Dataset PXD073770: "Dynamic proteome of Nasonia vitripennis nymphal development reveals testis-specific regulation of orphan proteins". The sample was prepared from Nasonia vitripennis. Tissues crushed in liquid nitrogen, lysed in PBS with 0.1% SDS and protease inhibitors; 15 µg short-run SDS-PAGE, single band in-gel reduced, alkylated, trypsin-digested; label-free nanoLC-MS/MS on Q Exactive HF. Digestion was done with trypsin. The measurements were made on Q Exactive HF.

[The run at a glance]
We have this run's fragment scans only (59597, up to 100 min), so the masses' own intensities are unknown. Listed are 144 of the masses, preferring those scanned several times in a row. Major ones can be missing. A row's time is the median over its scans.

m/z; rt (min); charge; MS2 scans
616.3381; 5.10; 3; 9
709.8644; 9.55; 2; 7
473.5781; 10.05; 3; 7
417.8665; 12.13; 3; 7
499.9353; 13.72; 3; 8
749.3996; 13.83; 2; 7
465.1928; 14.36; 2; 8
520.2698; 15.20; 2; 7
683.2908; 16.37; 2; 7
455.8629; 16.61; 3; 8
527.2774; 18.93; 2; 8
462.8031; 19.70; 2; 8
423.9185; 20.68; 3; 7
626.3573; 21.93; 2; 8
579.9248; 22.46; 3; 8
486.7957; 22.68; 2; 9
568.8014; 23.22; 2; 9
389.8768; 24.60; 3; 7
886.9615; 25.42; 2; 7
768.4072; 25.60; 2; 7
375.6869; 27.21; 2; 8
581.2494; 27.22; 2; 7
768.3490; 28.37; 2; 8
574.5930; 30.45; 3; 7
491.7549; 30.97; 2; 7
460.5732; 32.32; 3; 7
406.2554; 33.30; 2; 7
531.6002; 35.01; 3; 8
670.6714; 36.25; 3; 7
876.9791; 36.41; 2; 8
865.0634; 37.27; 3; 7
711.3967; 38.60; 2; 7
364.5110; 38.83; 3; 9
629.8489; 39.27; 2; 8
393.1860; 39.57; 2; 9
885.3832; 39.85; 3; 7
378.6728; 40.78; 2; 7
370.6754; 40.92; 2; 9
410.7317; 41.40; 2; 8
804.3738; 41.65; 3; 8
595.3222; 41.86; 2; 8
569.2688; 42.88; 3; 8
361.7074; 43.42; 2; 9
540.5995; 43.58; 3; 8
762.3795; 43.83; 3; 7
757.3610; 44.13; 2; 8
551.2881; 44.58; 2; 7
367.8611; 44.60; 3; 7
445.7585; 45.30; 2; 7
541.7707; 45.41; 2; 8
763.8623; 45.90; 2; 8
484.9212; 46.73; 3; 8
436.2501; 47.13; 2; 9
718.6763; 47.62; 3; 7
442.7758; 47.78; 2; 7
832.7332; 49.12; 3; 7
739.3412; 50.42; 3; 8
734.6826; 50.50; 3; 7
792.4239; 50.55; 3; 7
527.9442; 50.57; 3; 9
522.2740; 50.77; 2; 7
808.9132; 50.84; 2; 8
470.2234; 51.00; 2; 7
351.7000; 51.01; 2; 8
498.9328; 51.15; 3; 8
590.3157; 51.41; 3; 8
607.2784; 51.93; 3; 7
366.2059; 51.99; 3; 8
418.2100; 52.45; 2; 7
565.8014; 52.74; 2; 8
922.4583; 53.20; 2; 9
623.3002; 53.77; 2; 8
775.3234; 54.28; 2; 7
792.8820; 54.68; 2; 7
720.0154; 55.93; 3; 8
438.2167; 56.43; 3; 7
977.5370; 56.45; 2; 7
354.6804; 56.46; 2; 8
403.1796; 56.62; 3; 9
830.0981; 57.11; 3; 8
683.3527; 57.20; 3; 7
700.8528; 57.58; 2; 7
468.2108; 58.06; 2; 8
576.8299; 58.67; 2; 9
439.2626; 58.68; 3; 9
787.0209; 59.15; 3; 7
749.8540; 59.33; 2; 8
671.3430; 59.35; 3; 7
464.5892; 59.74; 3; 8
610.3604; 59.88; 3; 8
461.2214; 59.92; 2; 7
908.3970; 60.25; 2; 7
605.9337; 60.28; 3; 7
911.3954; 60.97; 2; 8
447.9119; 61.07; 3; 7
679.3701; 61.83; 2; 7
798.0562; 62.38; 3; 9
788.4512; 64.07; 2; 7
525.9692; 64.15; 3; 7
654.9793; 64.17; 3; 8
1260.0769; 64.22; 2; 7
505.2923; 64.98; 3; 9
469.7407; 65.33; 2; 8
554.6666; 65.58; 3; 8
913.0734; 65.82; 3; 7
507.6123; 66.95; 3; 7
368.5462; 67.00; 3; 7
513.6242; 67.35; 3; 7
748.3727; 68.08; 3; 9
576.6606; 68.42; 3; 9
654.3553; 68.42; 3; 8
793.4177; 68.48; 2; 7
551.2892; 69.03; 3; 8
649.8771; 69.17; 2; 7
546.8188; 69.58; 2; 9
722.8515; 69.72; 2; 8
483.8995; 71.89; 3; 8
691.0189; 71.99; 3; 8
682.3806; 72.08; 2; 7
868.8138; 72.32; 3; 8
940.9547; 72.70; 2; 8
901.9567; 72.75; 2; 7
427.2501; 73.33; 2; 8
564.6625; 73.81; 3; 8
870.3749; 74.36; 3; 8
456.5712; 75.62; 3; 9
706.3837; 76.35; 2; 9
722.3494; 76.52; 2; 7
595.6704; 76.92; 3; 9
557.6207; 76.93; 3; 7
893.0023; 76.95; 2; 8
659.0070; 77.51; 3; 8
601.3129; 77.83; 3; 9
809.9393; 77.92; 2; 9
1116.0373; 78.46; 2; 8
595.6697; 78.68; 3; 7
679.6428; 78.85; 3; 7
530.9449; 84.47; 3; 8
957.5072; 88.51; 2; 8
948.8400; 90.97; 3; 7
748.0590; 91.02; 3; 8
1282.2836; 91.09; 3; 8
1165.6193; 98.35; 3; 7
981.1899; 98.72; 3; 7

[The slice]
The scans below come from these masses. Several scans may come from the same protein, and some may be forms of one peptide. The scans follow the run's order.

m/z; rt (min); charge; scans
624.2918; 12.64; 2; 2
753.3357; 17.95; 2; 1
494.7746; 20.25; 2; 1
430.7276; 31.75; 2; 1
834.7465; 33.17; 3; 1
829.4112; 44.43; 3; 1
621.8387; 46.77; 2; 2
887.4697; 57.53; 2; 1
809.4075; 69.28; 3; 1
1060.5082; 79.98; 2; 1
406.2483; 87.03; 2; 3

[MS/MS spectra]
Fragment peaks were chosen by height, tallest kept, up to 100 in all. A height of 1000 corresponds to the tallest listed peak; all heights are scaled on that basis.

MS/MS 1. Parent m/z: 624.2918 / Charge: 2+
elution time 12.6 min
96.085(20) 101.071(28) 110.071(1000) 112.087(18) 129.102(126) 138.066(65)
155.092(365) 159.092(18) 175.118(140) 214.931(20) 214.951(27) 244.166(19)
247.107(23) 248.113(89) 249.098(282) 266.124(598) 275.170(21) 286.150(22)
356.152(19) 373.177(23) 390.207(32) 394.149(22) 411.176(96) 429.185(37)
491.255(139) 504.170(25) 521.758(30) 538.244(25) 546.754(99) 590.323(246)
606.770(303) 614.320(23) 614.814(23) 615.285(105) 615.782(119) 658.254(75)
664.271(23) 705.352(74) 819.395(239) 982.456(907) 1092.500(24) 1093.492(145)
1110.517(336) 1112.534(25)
Explained peaks: y1 +R at 175.118; y3 +SQ at 390.207; y4 +T at 491.255; y5 +V at 590.323; y6 +D at 705.352; y7 +N at 819.395; y8 +Y at 982.456; y9 +Q at 1110.517; b2 +HQ at 266.124; b3 +Y at 429.185; b5 +ND at 658.254; y2-17 at 286.150; y3-17 at 373.177; y9-18 at 1092.500; y9-17 at 1093.492; y9-18^2 at 546.754; b2-18 at 248.113; b2-17 at 249.098; b3-18 at 411.176; p-18^2 at 615.285; p-17^2 at 615.782; immonium Q at 101.071; immonium H at 110.071; immonium R-17 at 112.087
Candidate sequences:
* HQYNDVTSQR - secure

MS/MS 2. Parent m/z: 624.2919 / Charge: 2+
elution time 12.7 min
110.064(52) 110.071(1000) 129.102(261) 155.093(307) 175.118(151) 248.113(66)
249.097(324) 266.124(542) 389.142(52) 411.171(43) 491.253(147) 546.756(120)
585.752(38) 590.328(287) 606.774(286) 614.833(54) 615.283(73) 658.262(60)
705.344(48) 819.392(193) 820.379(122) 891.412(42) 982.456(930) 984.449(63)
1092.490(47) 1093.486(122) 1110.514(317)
The same precursor as scan 1 and at about the same time. Shared peaks include scan 1's b5, y1, y4, y5, y6, y7, y8 and y9.
Explained peaks: y1 +R at 175.118; y4 +TSQ at 491.253; y5 +V at 590.328; y6 +D at 705.344; y7 +N at 819.392; y8 +Y at 982.456; y9 +Q at 1110.514; b2 +HQ at 266.124; b5 +YND at 658.262; y9-17 at 1093.486; y9-18^2 at 546.756; b2-18 at 248.113; b2-17 at 249.097; b3-18 at 411.171; p-18^2 at 615.283; immonium H at 110.071
Candidate sequences:
* HQYNDVTSQR - secure

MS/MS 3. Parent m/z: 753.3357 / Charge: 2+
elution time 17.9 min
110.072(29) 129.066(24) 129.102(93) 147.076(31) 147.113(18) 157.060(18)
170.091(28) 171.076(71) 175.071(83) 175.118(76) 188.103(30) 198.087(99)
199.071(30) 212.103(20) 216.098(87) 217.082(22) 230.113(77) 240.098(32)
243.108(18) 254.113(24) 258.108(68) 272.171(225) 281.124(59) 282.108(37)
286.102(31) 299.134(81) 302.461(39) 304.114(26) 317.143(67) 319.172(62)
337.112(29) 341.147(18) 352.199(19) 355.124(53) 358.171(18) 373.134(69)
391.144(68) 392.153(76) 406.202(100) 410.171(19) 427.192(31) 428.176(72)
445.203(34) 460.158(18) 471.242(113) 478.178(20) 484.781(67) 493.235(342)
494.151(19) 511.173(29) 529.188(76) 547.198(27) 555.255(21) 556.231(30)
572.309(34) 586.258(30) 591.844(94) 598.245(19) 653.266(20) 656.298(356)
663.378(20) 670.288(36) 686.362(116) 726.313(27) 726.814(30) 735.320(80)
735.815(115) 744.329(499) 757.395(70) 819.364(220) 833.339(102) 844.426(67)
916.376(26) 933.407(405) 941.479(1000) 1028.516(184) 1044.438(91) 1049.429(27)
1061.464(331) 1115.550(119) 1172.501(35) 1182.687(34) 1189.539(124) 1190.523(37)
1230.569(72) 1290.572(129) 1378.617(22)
Explained peaks: y1 +R at 175.118; y3 +GS at 319.172; y4 +S at 406.202; y5 +S at 493.235; y6 +Y at 656.298; y7 +Y at 819.364; y8 +N at 933.407; y9 +Q at 1061.464; y11 +TQ at 1290.572; b2 +QS at 216.098; b3 +T at 317.143; b4 +Q at 445.203; y8-17 at 916.376; y9-17 at 1044.438; y10-17 at 1172.501; y10-18^2 at 586.258; b2-18 at 198.087; b2-17 at 199.071; b3-18 at 299.134; b4-18 at 427.192; b4-17 at 428.176; b5-18 at 555.255; b5-17 at 556.231; b7-17 at 833.339; a2 at 188.103; p-18^2 at 744.329; int. TQ-18 at 212.103; int. TQ at 230.113; int. QN at 243.108; int. TQQ at 358.171
Candidate sequences:
* QSTQQNYYSSGSR - secure
Probably co-isolated: SSTDSSPSANSNVPR (2+, m/z 753.35): b2 at 175.071; y2 at 272.171; b4 at 391.144; b5 at 478.178; y6 at 686.362; y7 at 757.395; y8 at 844.426; y9 at 941.479; y10 at 1028.516; y11 at 1115.550; y12 at 1230.569

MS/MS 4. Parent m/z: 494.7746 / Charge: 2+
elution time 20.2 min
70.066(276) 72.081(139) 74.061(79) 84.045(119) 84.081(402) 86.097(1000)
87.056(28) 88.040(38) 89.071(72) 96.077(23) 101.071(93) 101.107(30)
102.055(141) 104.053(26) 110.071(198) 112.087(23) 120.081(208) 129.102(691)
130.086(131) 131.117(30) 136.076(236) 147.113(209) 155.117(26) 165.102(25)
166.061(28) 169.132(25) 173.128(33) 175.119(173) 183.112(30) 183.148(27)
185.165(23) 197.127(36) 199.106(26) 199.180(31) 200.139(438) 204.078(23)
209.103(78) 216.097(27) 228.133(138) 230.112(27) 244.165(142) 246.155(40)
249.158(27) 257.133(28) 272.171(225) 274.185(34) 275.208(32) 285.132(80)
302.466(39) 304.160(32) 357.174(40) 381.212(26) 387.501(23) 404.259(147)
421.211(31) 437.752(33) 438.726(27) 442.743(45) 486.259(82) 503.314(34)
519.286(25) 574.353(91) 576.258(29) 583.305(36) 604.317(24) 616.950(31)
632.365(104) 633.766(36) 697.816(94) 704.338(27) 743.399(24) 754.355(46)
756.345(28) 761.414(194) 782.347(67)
Explained peaks: y1 +K at 147.113; y3 +TR at 404.259; y4 +D at 519.286; y5 +L at 632.365; y6 +E at 761.414; y6^2 at 381.212; y7^2 +L at 437.752; b2 +NL at 228.133; b3 +E at 357.174; y1-18 at 129.102; y1-17 at 130.086; y6-18 at 743.399; a1 at 87.056; a2 at 200.139; p-17^2 at 486.259; immonium T at 74.061; immonium E-18 at 84.045; immonium K-17 at 84.081; immonium L/I at 86.097; immonium D at 88.040; immonium K at 101.107; immonium E at 102.055; immonium R-17 at 112.087
Candidate sequences:
* NLELDTRK - secure

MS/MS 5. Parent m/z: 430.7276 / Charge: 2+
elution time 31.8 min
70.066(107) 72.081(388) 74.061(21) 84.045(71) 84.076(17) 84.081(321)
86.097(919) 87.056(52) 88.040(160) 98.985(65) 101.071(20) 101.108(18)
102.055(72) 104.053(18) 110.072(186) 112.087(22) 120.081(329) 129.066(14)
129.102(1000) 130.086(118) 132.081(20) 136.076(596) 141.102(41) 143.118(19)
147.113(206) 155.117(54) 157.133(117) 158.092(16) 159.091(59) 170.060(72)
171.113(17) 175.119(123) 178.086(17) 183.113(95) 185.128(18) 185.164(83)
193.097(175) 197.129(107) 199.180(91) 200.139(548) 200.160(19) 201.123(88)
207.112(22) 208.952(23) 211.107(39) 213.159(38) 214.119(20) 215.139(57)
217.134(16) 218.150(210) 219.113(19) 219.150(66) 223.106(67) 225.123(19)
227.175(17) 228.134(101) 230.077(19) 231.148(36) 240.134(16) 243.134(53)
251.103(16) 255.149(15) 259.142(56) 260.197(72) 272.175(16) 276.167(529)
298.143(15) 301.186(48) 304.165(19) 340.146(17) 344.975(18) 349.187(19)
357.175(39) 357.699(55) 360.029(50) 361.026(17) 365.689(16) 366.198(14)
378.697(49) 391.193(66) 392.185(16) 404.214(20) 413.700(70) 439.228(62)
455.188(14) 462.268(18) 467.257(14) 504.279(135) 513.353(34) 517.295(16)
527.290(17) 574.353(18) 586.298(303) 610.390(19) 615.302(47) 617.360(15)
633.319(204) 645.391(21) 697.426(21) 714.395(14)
Relative to scan 4, the neutral mass is about 128.09 Da lighter. The peaks in common include that scan's b2 and b3. Shifted by that mass: that scan's y3 to 276.167 (y2 here), y4 to 391.193 (y3 here), y5 to 504.279 (y4 here), y6 to 633.319 (y5 here).
Explained peaks: y1 +R at 175.119; y2 +T at 276.167; y3 +D at 391.193; y4 +L at 504.279; y5 +E at 633.319; b2 +NL at 228.134; b3 +E at 357.175; y1-17 at 158.092; y2-17 at 259.142; y5-18 at 615.302; b2-17 at 211.107; b3-17 at 340.146; a1 at 87.056; a2 at 200.139; immonium T at 74.061; immonium E-18 at 84.045; immonium L/I at 86.097; immonium D at 88.040; immonium E at 102.055; immonium R-17 at 112.087
Candidate sequences:
* NLELDTR - secure

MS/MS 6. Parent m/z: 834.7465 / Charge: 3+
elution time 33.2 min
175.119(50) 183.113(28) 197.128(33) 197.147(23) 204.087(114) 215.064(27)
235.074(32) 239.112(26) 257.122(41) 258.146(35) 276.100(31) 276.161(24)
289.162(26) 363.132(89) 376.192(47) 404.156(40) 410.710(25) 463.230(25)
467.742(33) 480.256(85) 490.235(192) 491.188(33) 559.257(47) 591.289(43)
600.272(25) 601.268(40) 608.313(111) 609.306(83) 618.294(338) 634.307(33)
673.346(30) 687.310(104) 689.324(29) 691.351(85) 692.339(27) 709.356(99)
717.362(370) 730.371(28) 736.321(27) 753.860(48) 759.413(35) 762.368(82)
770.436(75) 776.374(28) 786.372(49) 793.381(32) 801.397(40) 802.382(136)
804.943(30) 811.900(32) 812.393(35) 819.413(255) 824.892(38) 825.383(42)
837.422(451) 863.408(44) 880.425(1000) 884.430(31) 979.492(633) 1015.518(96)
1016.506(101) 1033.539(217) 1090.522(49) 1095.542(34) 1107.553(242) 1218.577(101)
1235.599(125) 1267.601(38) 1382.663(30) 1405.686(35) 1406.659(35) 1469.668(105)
Explained peaks: y1 +R at 175.119; y2 +N at 289.162; y3 +S at 376.192; y4 +N at 490.235; y5 +Q at 618.294; y6 +V at 717.362; y7 +Y at 880.425; y8 +V at 979.492; y9 +Q at 1107.553; y10 +Q at 1235.599; y11 +M[Oxidation] at 1382.663; y12 +S at 1469.668; b4 at 480.256; b5 +Q at 608.313; b6 +T at 709.356; b7 +Q at 837.422; b8^2 +P at 467.742; b9 +V at 1033.539; b11 +SM[Oxidation] at 1267.601; b11^2 at 634.307; b13^2 +QQ at 762.368; b14^2 +V at 811.900; y5-17 at 601.268; y7-17 at 863.408; y9-17 at 1090.522; y10-17 at 1218.577; y10-18^2 at 609.306; y12-64 at 1405.686; y14-17^2 at 824.892; b4-17 at 463.230; b5-17 at 591.289; b6-18 at 691.351; b6-17 at 692.339; b7-18 at 819.413; b9-18 at 1015.518; b9-17 at 1016.506; b12-18^2 at 689.324; b13-17^2 at 753.860; b15-18^2 at 884.430; int. PV at 197.128; int. SM[Oxidation] at 235.074; int. TH at 239.112; int. QQ at 257.122; int. M[Oxidation]Q at 276.100; int. SM[Oxidation]Q at 363.132; int. M[Oxidation]QQ at 404.156; int. SM[Oxidation]QQ at 491.188; int. PVSM[Oxidation]Q at 559.257; int. PVSM[Oxidation]QQ at 687.310
Candidate sequences:
* QTHLQTQPVSM[Oxidation]QQVYVQNSNR - secure

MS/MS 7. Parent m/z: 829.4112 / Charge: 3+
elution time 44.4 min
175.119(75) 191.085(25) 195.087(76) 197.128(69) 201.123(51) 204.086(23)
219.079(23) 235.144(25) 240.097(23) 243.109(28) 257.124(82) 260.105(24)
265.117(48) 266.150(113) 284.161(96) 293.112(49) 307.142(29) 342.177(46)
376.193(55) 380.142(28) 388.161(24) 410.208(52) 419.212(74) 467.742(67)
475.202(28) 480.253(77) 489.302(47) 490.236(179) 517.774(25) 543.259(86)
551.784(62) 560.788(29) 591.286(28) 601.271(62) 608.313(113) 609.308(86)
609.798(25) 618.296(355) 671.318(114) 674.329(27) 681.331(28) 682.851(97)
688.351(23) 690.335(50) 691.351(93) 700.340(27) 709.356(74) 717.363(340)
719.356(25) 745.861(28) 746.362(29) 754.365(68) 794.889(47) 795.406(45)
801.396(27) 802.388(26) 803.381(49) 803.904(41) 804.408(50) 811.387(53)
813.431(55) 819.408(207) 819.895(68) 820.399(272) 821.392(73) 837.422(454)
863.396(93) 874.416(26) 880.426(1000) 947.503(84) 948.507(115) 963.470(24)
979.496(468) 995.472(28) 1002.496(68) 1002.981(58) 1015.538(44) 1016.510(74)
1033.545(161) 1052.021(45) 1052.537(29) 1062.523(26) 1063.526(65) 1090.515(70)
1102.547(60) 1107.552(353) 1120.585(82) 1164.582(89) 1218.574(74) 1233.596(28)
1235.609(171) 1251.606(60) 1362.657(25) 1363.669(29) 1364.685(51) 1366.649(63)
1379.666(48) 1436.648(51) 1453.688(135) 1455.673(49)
Relative to scan 6, this peptide measures about 16.01 Da lighter. Recurring here: that scan's y3, y4, y5, y6, y7, y8, y9 and y10. Shifted by that mass, divided by the ion's charge: that scan's b11 to 1251.606, b13^2 to 754.365, b14^2 to 803.904, y11 to 1366.649, y12 to 1453.688.
Explained peaks: y1 +R at 175.119; y3 +SN at 376.193; y4 +N at 490.236; y5 +Q at 618.296; y6 +V at 717.363; y7 +Y at 880.426; y8 +V at 979.496; y9 +Q at 1107.552; y10 +Q at 1235.609; y11 +M at 1366.649; y12 +S at 1453.688; b4 at 480.253; b5 +Q at 608.313; b6 +T at 709.356; b7 +Q at 837.422; b7^2 at 419.212; b8^2 +P at 467.742; b9 +V at 1033.545; b10 +S at 1120.585; b10^2 at 560.788; b11 +M at 1251.606; b12 +Q at 1379.666; b12^2 at 690.335; b13^2 +Q at 754.365; b14^2 +V at 803.904; y5-17 at 601.271; y6-17 at 700.340; y7-17 at 863.396; y9-17 at 1090.515; y10-17 at 1218.574; y10-18^2 at 609.308; y10-17^2 at 609.798; y12-17 at 1436.648; y17-17^2 at 995.472; y18-17^2 at 1052.021; b5-17 at 591.286; b6-18 at 691.351; b7-18 at 819.408; b7-17 at 820.399; b7-18^2 at 410.208; b9-18 at 1015.538; b9-17 at 1016.510; b10-18 at 1102.547; b10-18^2 at 551.784; b11-18 at 1233.596; b12-17 at 1362.657; b12-18^2 at 681.331; b13-17^2 at 745.861; b14-18^2 at 794.889; int. SM-28 at 191.085; int. PV at 197.128; int. SM at 219.079; int. QN at 243.109; int. QQ at 257.124; int. MQ at 260.105; int. PVS-18 at 266.150; int. PVS at 284.161; int. VQN at 342.177; int. MQQ at 388.161; int. PVSMQ at 543.259; int. PVSMQQ at 671.318; b13-17^2 13C at 746.362; b14^2 13C at 804.408; b12-17 13C at 1363.669
Candidate sequences:
* QTHLQTQPVSMQQVYVQNSNR - secure

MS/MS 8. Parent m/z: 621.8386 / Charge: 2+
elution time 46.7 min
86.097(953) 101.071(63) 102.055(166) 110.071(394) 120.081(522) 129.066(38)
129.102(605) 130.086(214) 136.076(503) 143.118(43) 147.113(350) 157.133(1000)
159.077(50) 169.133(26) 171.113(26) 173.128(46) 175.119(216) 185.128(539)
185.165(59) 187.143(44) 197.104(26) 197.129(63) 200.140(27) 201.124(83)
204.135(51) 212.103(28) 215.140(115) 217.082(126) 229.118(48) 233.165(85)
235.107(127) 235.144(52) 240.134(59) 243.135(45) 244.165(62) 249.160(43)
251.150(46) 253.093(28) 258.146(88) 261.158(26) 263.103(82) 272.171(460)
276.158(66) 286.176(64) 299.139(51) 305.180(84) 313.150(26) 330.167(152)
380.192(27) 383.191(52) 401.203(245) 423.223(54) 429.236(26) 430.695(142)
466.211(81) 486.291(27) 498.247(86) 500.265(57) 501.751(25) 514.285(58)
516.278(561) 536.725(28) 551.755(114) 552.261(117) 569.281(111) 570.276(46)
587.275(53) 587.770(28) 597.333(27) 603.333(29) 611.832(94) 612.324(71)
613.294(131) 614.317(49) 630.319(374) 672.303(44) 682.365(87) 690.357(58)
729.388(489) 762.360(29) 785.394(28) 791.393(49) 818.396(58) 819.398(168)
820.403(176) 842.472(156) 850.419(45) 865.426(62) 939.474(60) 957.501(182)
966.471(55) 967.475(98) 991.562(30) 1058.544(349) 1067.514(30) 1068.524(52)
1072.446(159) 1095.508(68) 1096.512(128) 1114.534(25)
Explained peaks: y1 +K at 147.113; y2 +G at 204.135; y3 +T at 305.180; y5 +PN at 516.278; y6 +N at 630.319; y7 +V at 729.388; y8 +I at 842.472; y9 +D at 957.501; y10 +T at 1058.544; b2 +AI at 185.128; b3 +T at 286.176; b4 +D at 401.203; b5 +I at 514.285; y1-18 at 129.102; y1-17 at 130.086; y6-17 at 613.294; b4-18 at 383.191; a2 at 157.133; a5 at 486.291; int. TG at 159.077; int. IT-28 at 187.143; int. IT-18 at 197.129; int. DI-28 at 201.124; int. NP at 212.103; int. IT at 215.140; int. TD at 217.082; int. DI at 229.118; int. PNT at 313.150; int. ITD at 330.167; int. TDIV at 429.236; immonium L/I at 86.097
Candidate sequences:
* AITDIVNPNTGK - secure

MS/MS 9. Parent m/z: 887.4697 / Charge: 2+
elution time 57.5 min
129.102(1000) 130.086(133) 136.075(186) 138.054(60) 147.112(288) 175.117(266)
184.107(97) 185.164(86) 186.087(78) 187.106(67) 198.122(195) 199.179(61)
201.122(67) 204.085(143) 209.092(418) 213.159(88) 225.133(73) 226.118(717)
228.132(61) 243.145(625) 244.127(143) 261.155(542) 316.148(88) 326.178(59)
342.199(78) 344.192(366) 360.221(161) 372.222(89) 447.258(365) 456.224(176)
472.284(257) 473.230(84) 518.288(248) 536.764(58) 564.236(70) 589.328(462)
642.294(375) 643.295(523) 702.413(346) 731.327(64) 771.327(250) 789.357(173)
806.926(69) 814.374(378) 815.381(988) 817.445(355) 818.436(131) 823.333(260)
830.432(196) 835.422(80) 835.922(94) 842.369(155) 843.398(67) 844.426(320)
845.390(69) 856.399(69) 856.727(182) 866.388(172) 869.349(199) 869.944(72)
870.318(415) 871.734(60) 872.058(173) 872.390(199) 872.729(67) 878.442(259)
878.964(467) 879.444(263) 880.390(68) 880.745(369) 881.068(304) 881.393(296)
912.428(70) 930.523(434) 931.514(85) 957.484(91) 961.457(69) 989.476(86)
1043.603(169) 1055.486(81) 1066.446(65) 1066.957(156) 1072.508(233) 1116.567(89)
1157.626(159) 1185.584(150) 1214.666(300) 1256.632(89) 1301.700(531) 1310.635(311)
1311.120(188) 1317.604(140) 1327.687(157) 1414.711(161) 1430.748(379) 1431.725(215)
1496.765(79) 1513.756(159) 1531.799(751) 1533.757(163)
Explained peaks: y1 +K at 147.112; y2 +N at 261.155; y3 +V at 360.221; y4 +S at 447.258; y5 +A at 518.288; y6 +A at 589.328; y7 +I at 702.413; y8 +D at 817.445; y9 +L at 930.523; y10 +L at 1043.603; y12 +GN at 1214.666; y13 +S at 1301.700; y14 +E at 1430.748; y15 +T at 1531.799; b2 +NK at 243.145; b3 +T at 344.192; b4 +E at 473.230; b7 +SGN at 731.327; b8 +L at 844.426; b9 +L at 957.484; b10 +D at 1072.508; b10^2 at 536.764; b12 +IA at 1256.632; b13 +A at 1327.687; b14 +S at 1414.711; b15 +V at 1513.756; y1-18 at 129.102; y1-17 at 130.086; y2-17 at 244.127; b2-18 at 225.133; b2-17 at 226.118; b3-18 at 326.178; b10-17 at 1055.486; b13-17 at 1310.635; b15-17 at 1496.765; p-17^2 at 878.964; int. SV at 187.106; int. NL at 228.132; int. LLD at 342.199
Candidate sequences:
* NKTESGNLLDIAASVNK - secure

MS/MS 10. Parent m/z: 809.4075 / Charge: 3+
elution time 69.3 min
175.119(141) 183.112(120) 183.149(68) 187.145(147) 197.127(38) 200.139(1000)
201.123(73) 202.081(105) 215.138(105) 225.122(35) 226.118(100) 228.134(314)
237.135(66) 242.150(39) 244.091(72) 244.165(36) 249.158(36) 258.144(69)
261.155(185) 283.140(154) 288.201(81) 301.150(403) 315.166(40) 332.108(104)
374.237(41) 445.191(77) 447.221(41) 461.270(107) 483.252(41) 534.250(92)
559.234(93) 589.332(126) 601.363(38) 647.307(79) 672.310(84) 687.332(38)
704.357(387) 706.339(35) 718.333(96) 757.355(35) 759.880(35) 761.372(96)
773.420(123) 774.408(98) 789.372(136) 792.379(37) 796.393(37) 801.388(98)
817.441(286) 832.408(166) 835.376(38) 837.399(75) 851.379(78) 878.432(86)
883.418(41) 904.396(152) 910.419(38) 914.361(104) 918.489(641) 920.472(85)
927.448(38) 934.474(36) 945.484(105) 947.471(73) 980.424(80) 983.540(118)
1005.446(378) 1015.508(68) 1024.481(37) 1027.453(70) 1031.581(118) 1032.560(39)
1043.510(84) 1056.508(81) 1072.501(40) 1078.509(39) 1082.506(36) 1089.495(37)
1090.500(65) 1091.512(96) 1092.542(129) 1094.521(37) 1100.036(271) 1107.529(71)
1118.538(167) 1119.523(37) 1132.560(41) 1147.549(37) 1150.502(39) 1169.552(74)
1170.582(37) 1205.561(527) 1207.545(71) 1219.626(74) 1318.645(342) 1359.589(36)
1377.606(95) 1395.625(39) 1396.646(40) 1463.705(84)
Explained peaks: y2 +NK at 261.155; y3 +I at 374.237; y4 +S at 461.270; y5 +Q at 589.332; y6 +D at 704.357; y7 +I at 817.441; y8 +T at 918.489; y9 +I at 1031.581; y13 at 1463.705; y16^2 +IYK at 934.474; y18^2 +DE at 1056.508; y19^2 +S at 1100.036; b2 +NI at 228.134; b3 +S at 315.166; b5 +DE at 559.234; b6 +I at 672.310; b7 +Y at 835.376; b9 +KD at 1078.509; b10 +E at 1207.545; b12 +ST at 1395.625; y6-17 at 687.332; y19-17^2 at 1091.512; b12-18 at 1377.606; b16-18^2 at 910.419; a2 at 200.139; int. SDE at 332.108; int. ISDE at 445.191
Candidate sequences:
* NISDEIYKDESTITIDQSINK - probable

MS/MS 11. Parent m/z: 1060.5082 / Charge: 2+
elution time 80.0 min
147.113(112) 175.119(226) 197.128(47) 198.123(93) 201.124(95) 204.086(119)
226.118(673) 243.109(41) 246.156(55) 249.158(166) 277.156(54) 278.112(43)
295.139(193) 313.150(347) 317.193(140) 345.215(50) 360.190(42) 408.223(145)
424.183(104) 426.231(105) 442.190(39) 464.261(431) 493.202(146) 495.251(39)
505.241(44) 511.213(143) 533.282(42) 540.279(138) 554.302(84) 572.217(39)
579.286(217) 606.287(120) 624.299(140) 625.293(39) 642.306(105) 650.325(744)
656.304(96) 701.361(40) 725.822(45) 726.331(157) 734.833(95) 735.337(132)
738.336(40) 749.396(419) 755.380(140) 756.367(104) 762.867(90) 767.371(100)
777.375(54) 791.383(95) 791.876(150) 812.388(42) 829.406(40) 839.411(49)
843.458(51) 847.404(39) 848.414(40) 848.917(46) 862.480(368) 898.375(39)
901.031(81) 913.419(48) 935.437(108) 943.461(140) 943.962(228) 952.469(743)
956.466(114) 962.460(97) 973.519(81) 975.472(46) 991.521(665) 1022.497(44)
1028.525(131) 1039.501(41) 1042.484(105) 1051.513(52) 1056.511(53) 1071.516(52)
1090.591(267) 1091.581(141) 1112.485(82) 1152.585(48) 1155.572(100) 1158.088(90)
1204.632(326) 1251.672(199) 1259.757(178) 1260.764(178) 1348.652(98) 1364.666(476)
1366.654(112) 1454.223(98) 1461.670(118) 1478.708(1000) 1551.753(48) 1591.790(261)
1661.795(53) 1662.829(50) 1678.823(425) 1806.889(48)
Explained peaks: y1 +R at 175.119; y2 +A at 246.156; y3 +A at 317.193; y4 +F at 464.261; y5 +D at 579.286; y6 +A at 650.325; y7 +V at 749.396; y8 +L at 862.480; y9 +E at 991.521; y10 +V at 1090.591; y11 +N at 1204.632; y12 +C[Carbamidomethyl] at 1364.666; y13 +N at 1478.708; y14 +L at 1591.790; y15 +S at 1678.823; y16 +Q at 1806.889; y17^2 +P at 952.469; b4 at 442.190; b6 +SL at 642.306; y9-18 at 973.519; y13-17 at 1461.670; y15-17 at 1661.795; y17-18^2 at 943.461; y17-17^2 at 943.962; b4-18 at 424.183; b5-18 at 511.213; b6-18 at 624.299; b7-18 at 738.336; b8-18 at 898.375; p-18^2 at 1051.513; int. PQ-28 at 198.123; int. SL at 201.124; int. PQ at 226.118; int. SPQ-18 at 295.139; int. SPQ at 313.150; int. PQSLN at 540.279
Candidate sequences:
* ESPQSLNC[Carbamidomethyl]NVELVADFAAR - secure

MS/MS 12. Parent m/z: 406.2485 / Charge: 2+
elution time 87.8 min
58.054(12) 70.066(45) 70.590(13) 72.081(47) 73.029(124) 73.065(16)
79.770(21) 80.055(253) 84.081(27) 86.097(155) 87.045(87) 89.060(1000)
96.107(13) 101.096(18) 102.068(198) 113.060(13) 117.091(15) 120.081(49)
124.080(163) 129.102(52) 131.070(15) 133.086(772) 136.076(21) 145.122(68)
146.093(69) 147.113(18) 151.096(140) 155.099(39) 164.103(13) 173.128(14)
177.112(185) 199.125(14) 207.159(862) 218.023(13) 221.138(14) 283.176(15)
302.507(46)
Explained peaks: no ion series assigned
Candidate sequences: not identified

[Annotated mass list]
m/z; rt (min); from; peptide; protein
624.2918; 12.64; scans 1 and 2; HQYNDVTSQR; Uncharacterized protein (A0A7M6W8J7)
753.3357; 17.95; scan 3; QSTQQNYYSSGSR; Uncharacterized protein (A0A7M6W8J7)
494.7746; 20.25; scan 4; NLELDTRK; Uncharacterized protein (A0A7M6W8J7)
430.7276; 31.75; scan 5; NLELDTR; Uncharacterized protein (A0A7M6W8J7)
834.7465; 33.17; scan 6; QTHLQTQPVSM[Oxidation]QQVYVQNSNR; Uncharacterized protein (A0A7M6W8J7)
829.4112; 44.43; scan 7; QTHLQTQPVSMQQVYVQNSNR; Uncharacterized protein (A0A7M6W8J7)
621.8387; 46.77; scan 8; AITDIVNPNTGK; Uncharacterized protein (A0A7M6W8J7)
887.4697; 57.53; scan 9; NKTESGNLLDIAASVNK; Uncharacterized protein (A0A7M6W8J7)
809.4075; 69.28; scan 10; NISDEIYKDESTITIDQSINK; Uncharacterized protein (A0A7M6W8J7)
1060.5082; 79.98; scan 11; ESPQSLNC[Carbamidomethyl]NVELVADFAAR; Uncharacterized protein (A0A7M6W8J7)
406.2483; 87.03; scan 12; unknown; -

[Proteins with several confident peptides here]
- Scans 1, 2, 3, 4, 5, 6, 7, 8, 9, 10 and 11: 9 peptides of Uncharacterized protein (A0A7M6W8J7). These scans cover residues 157-190, 398-449, 568-584, 619-628 and 637-644 of its 658 residues.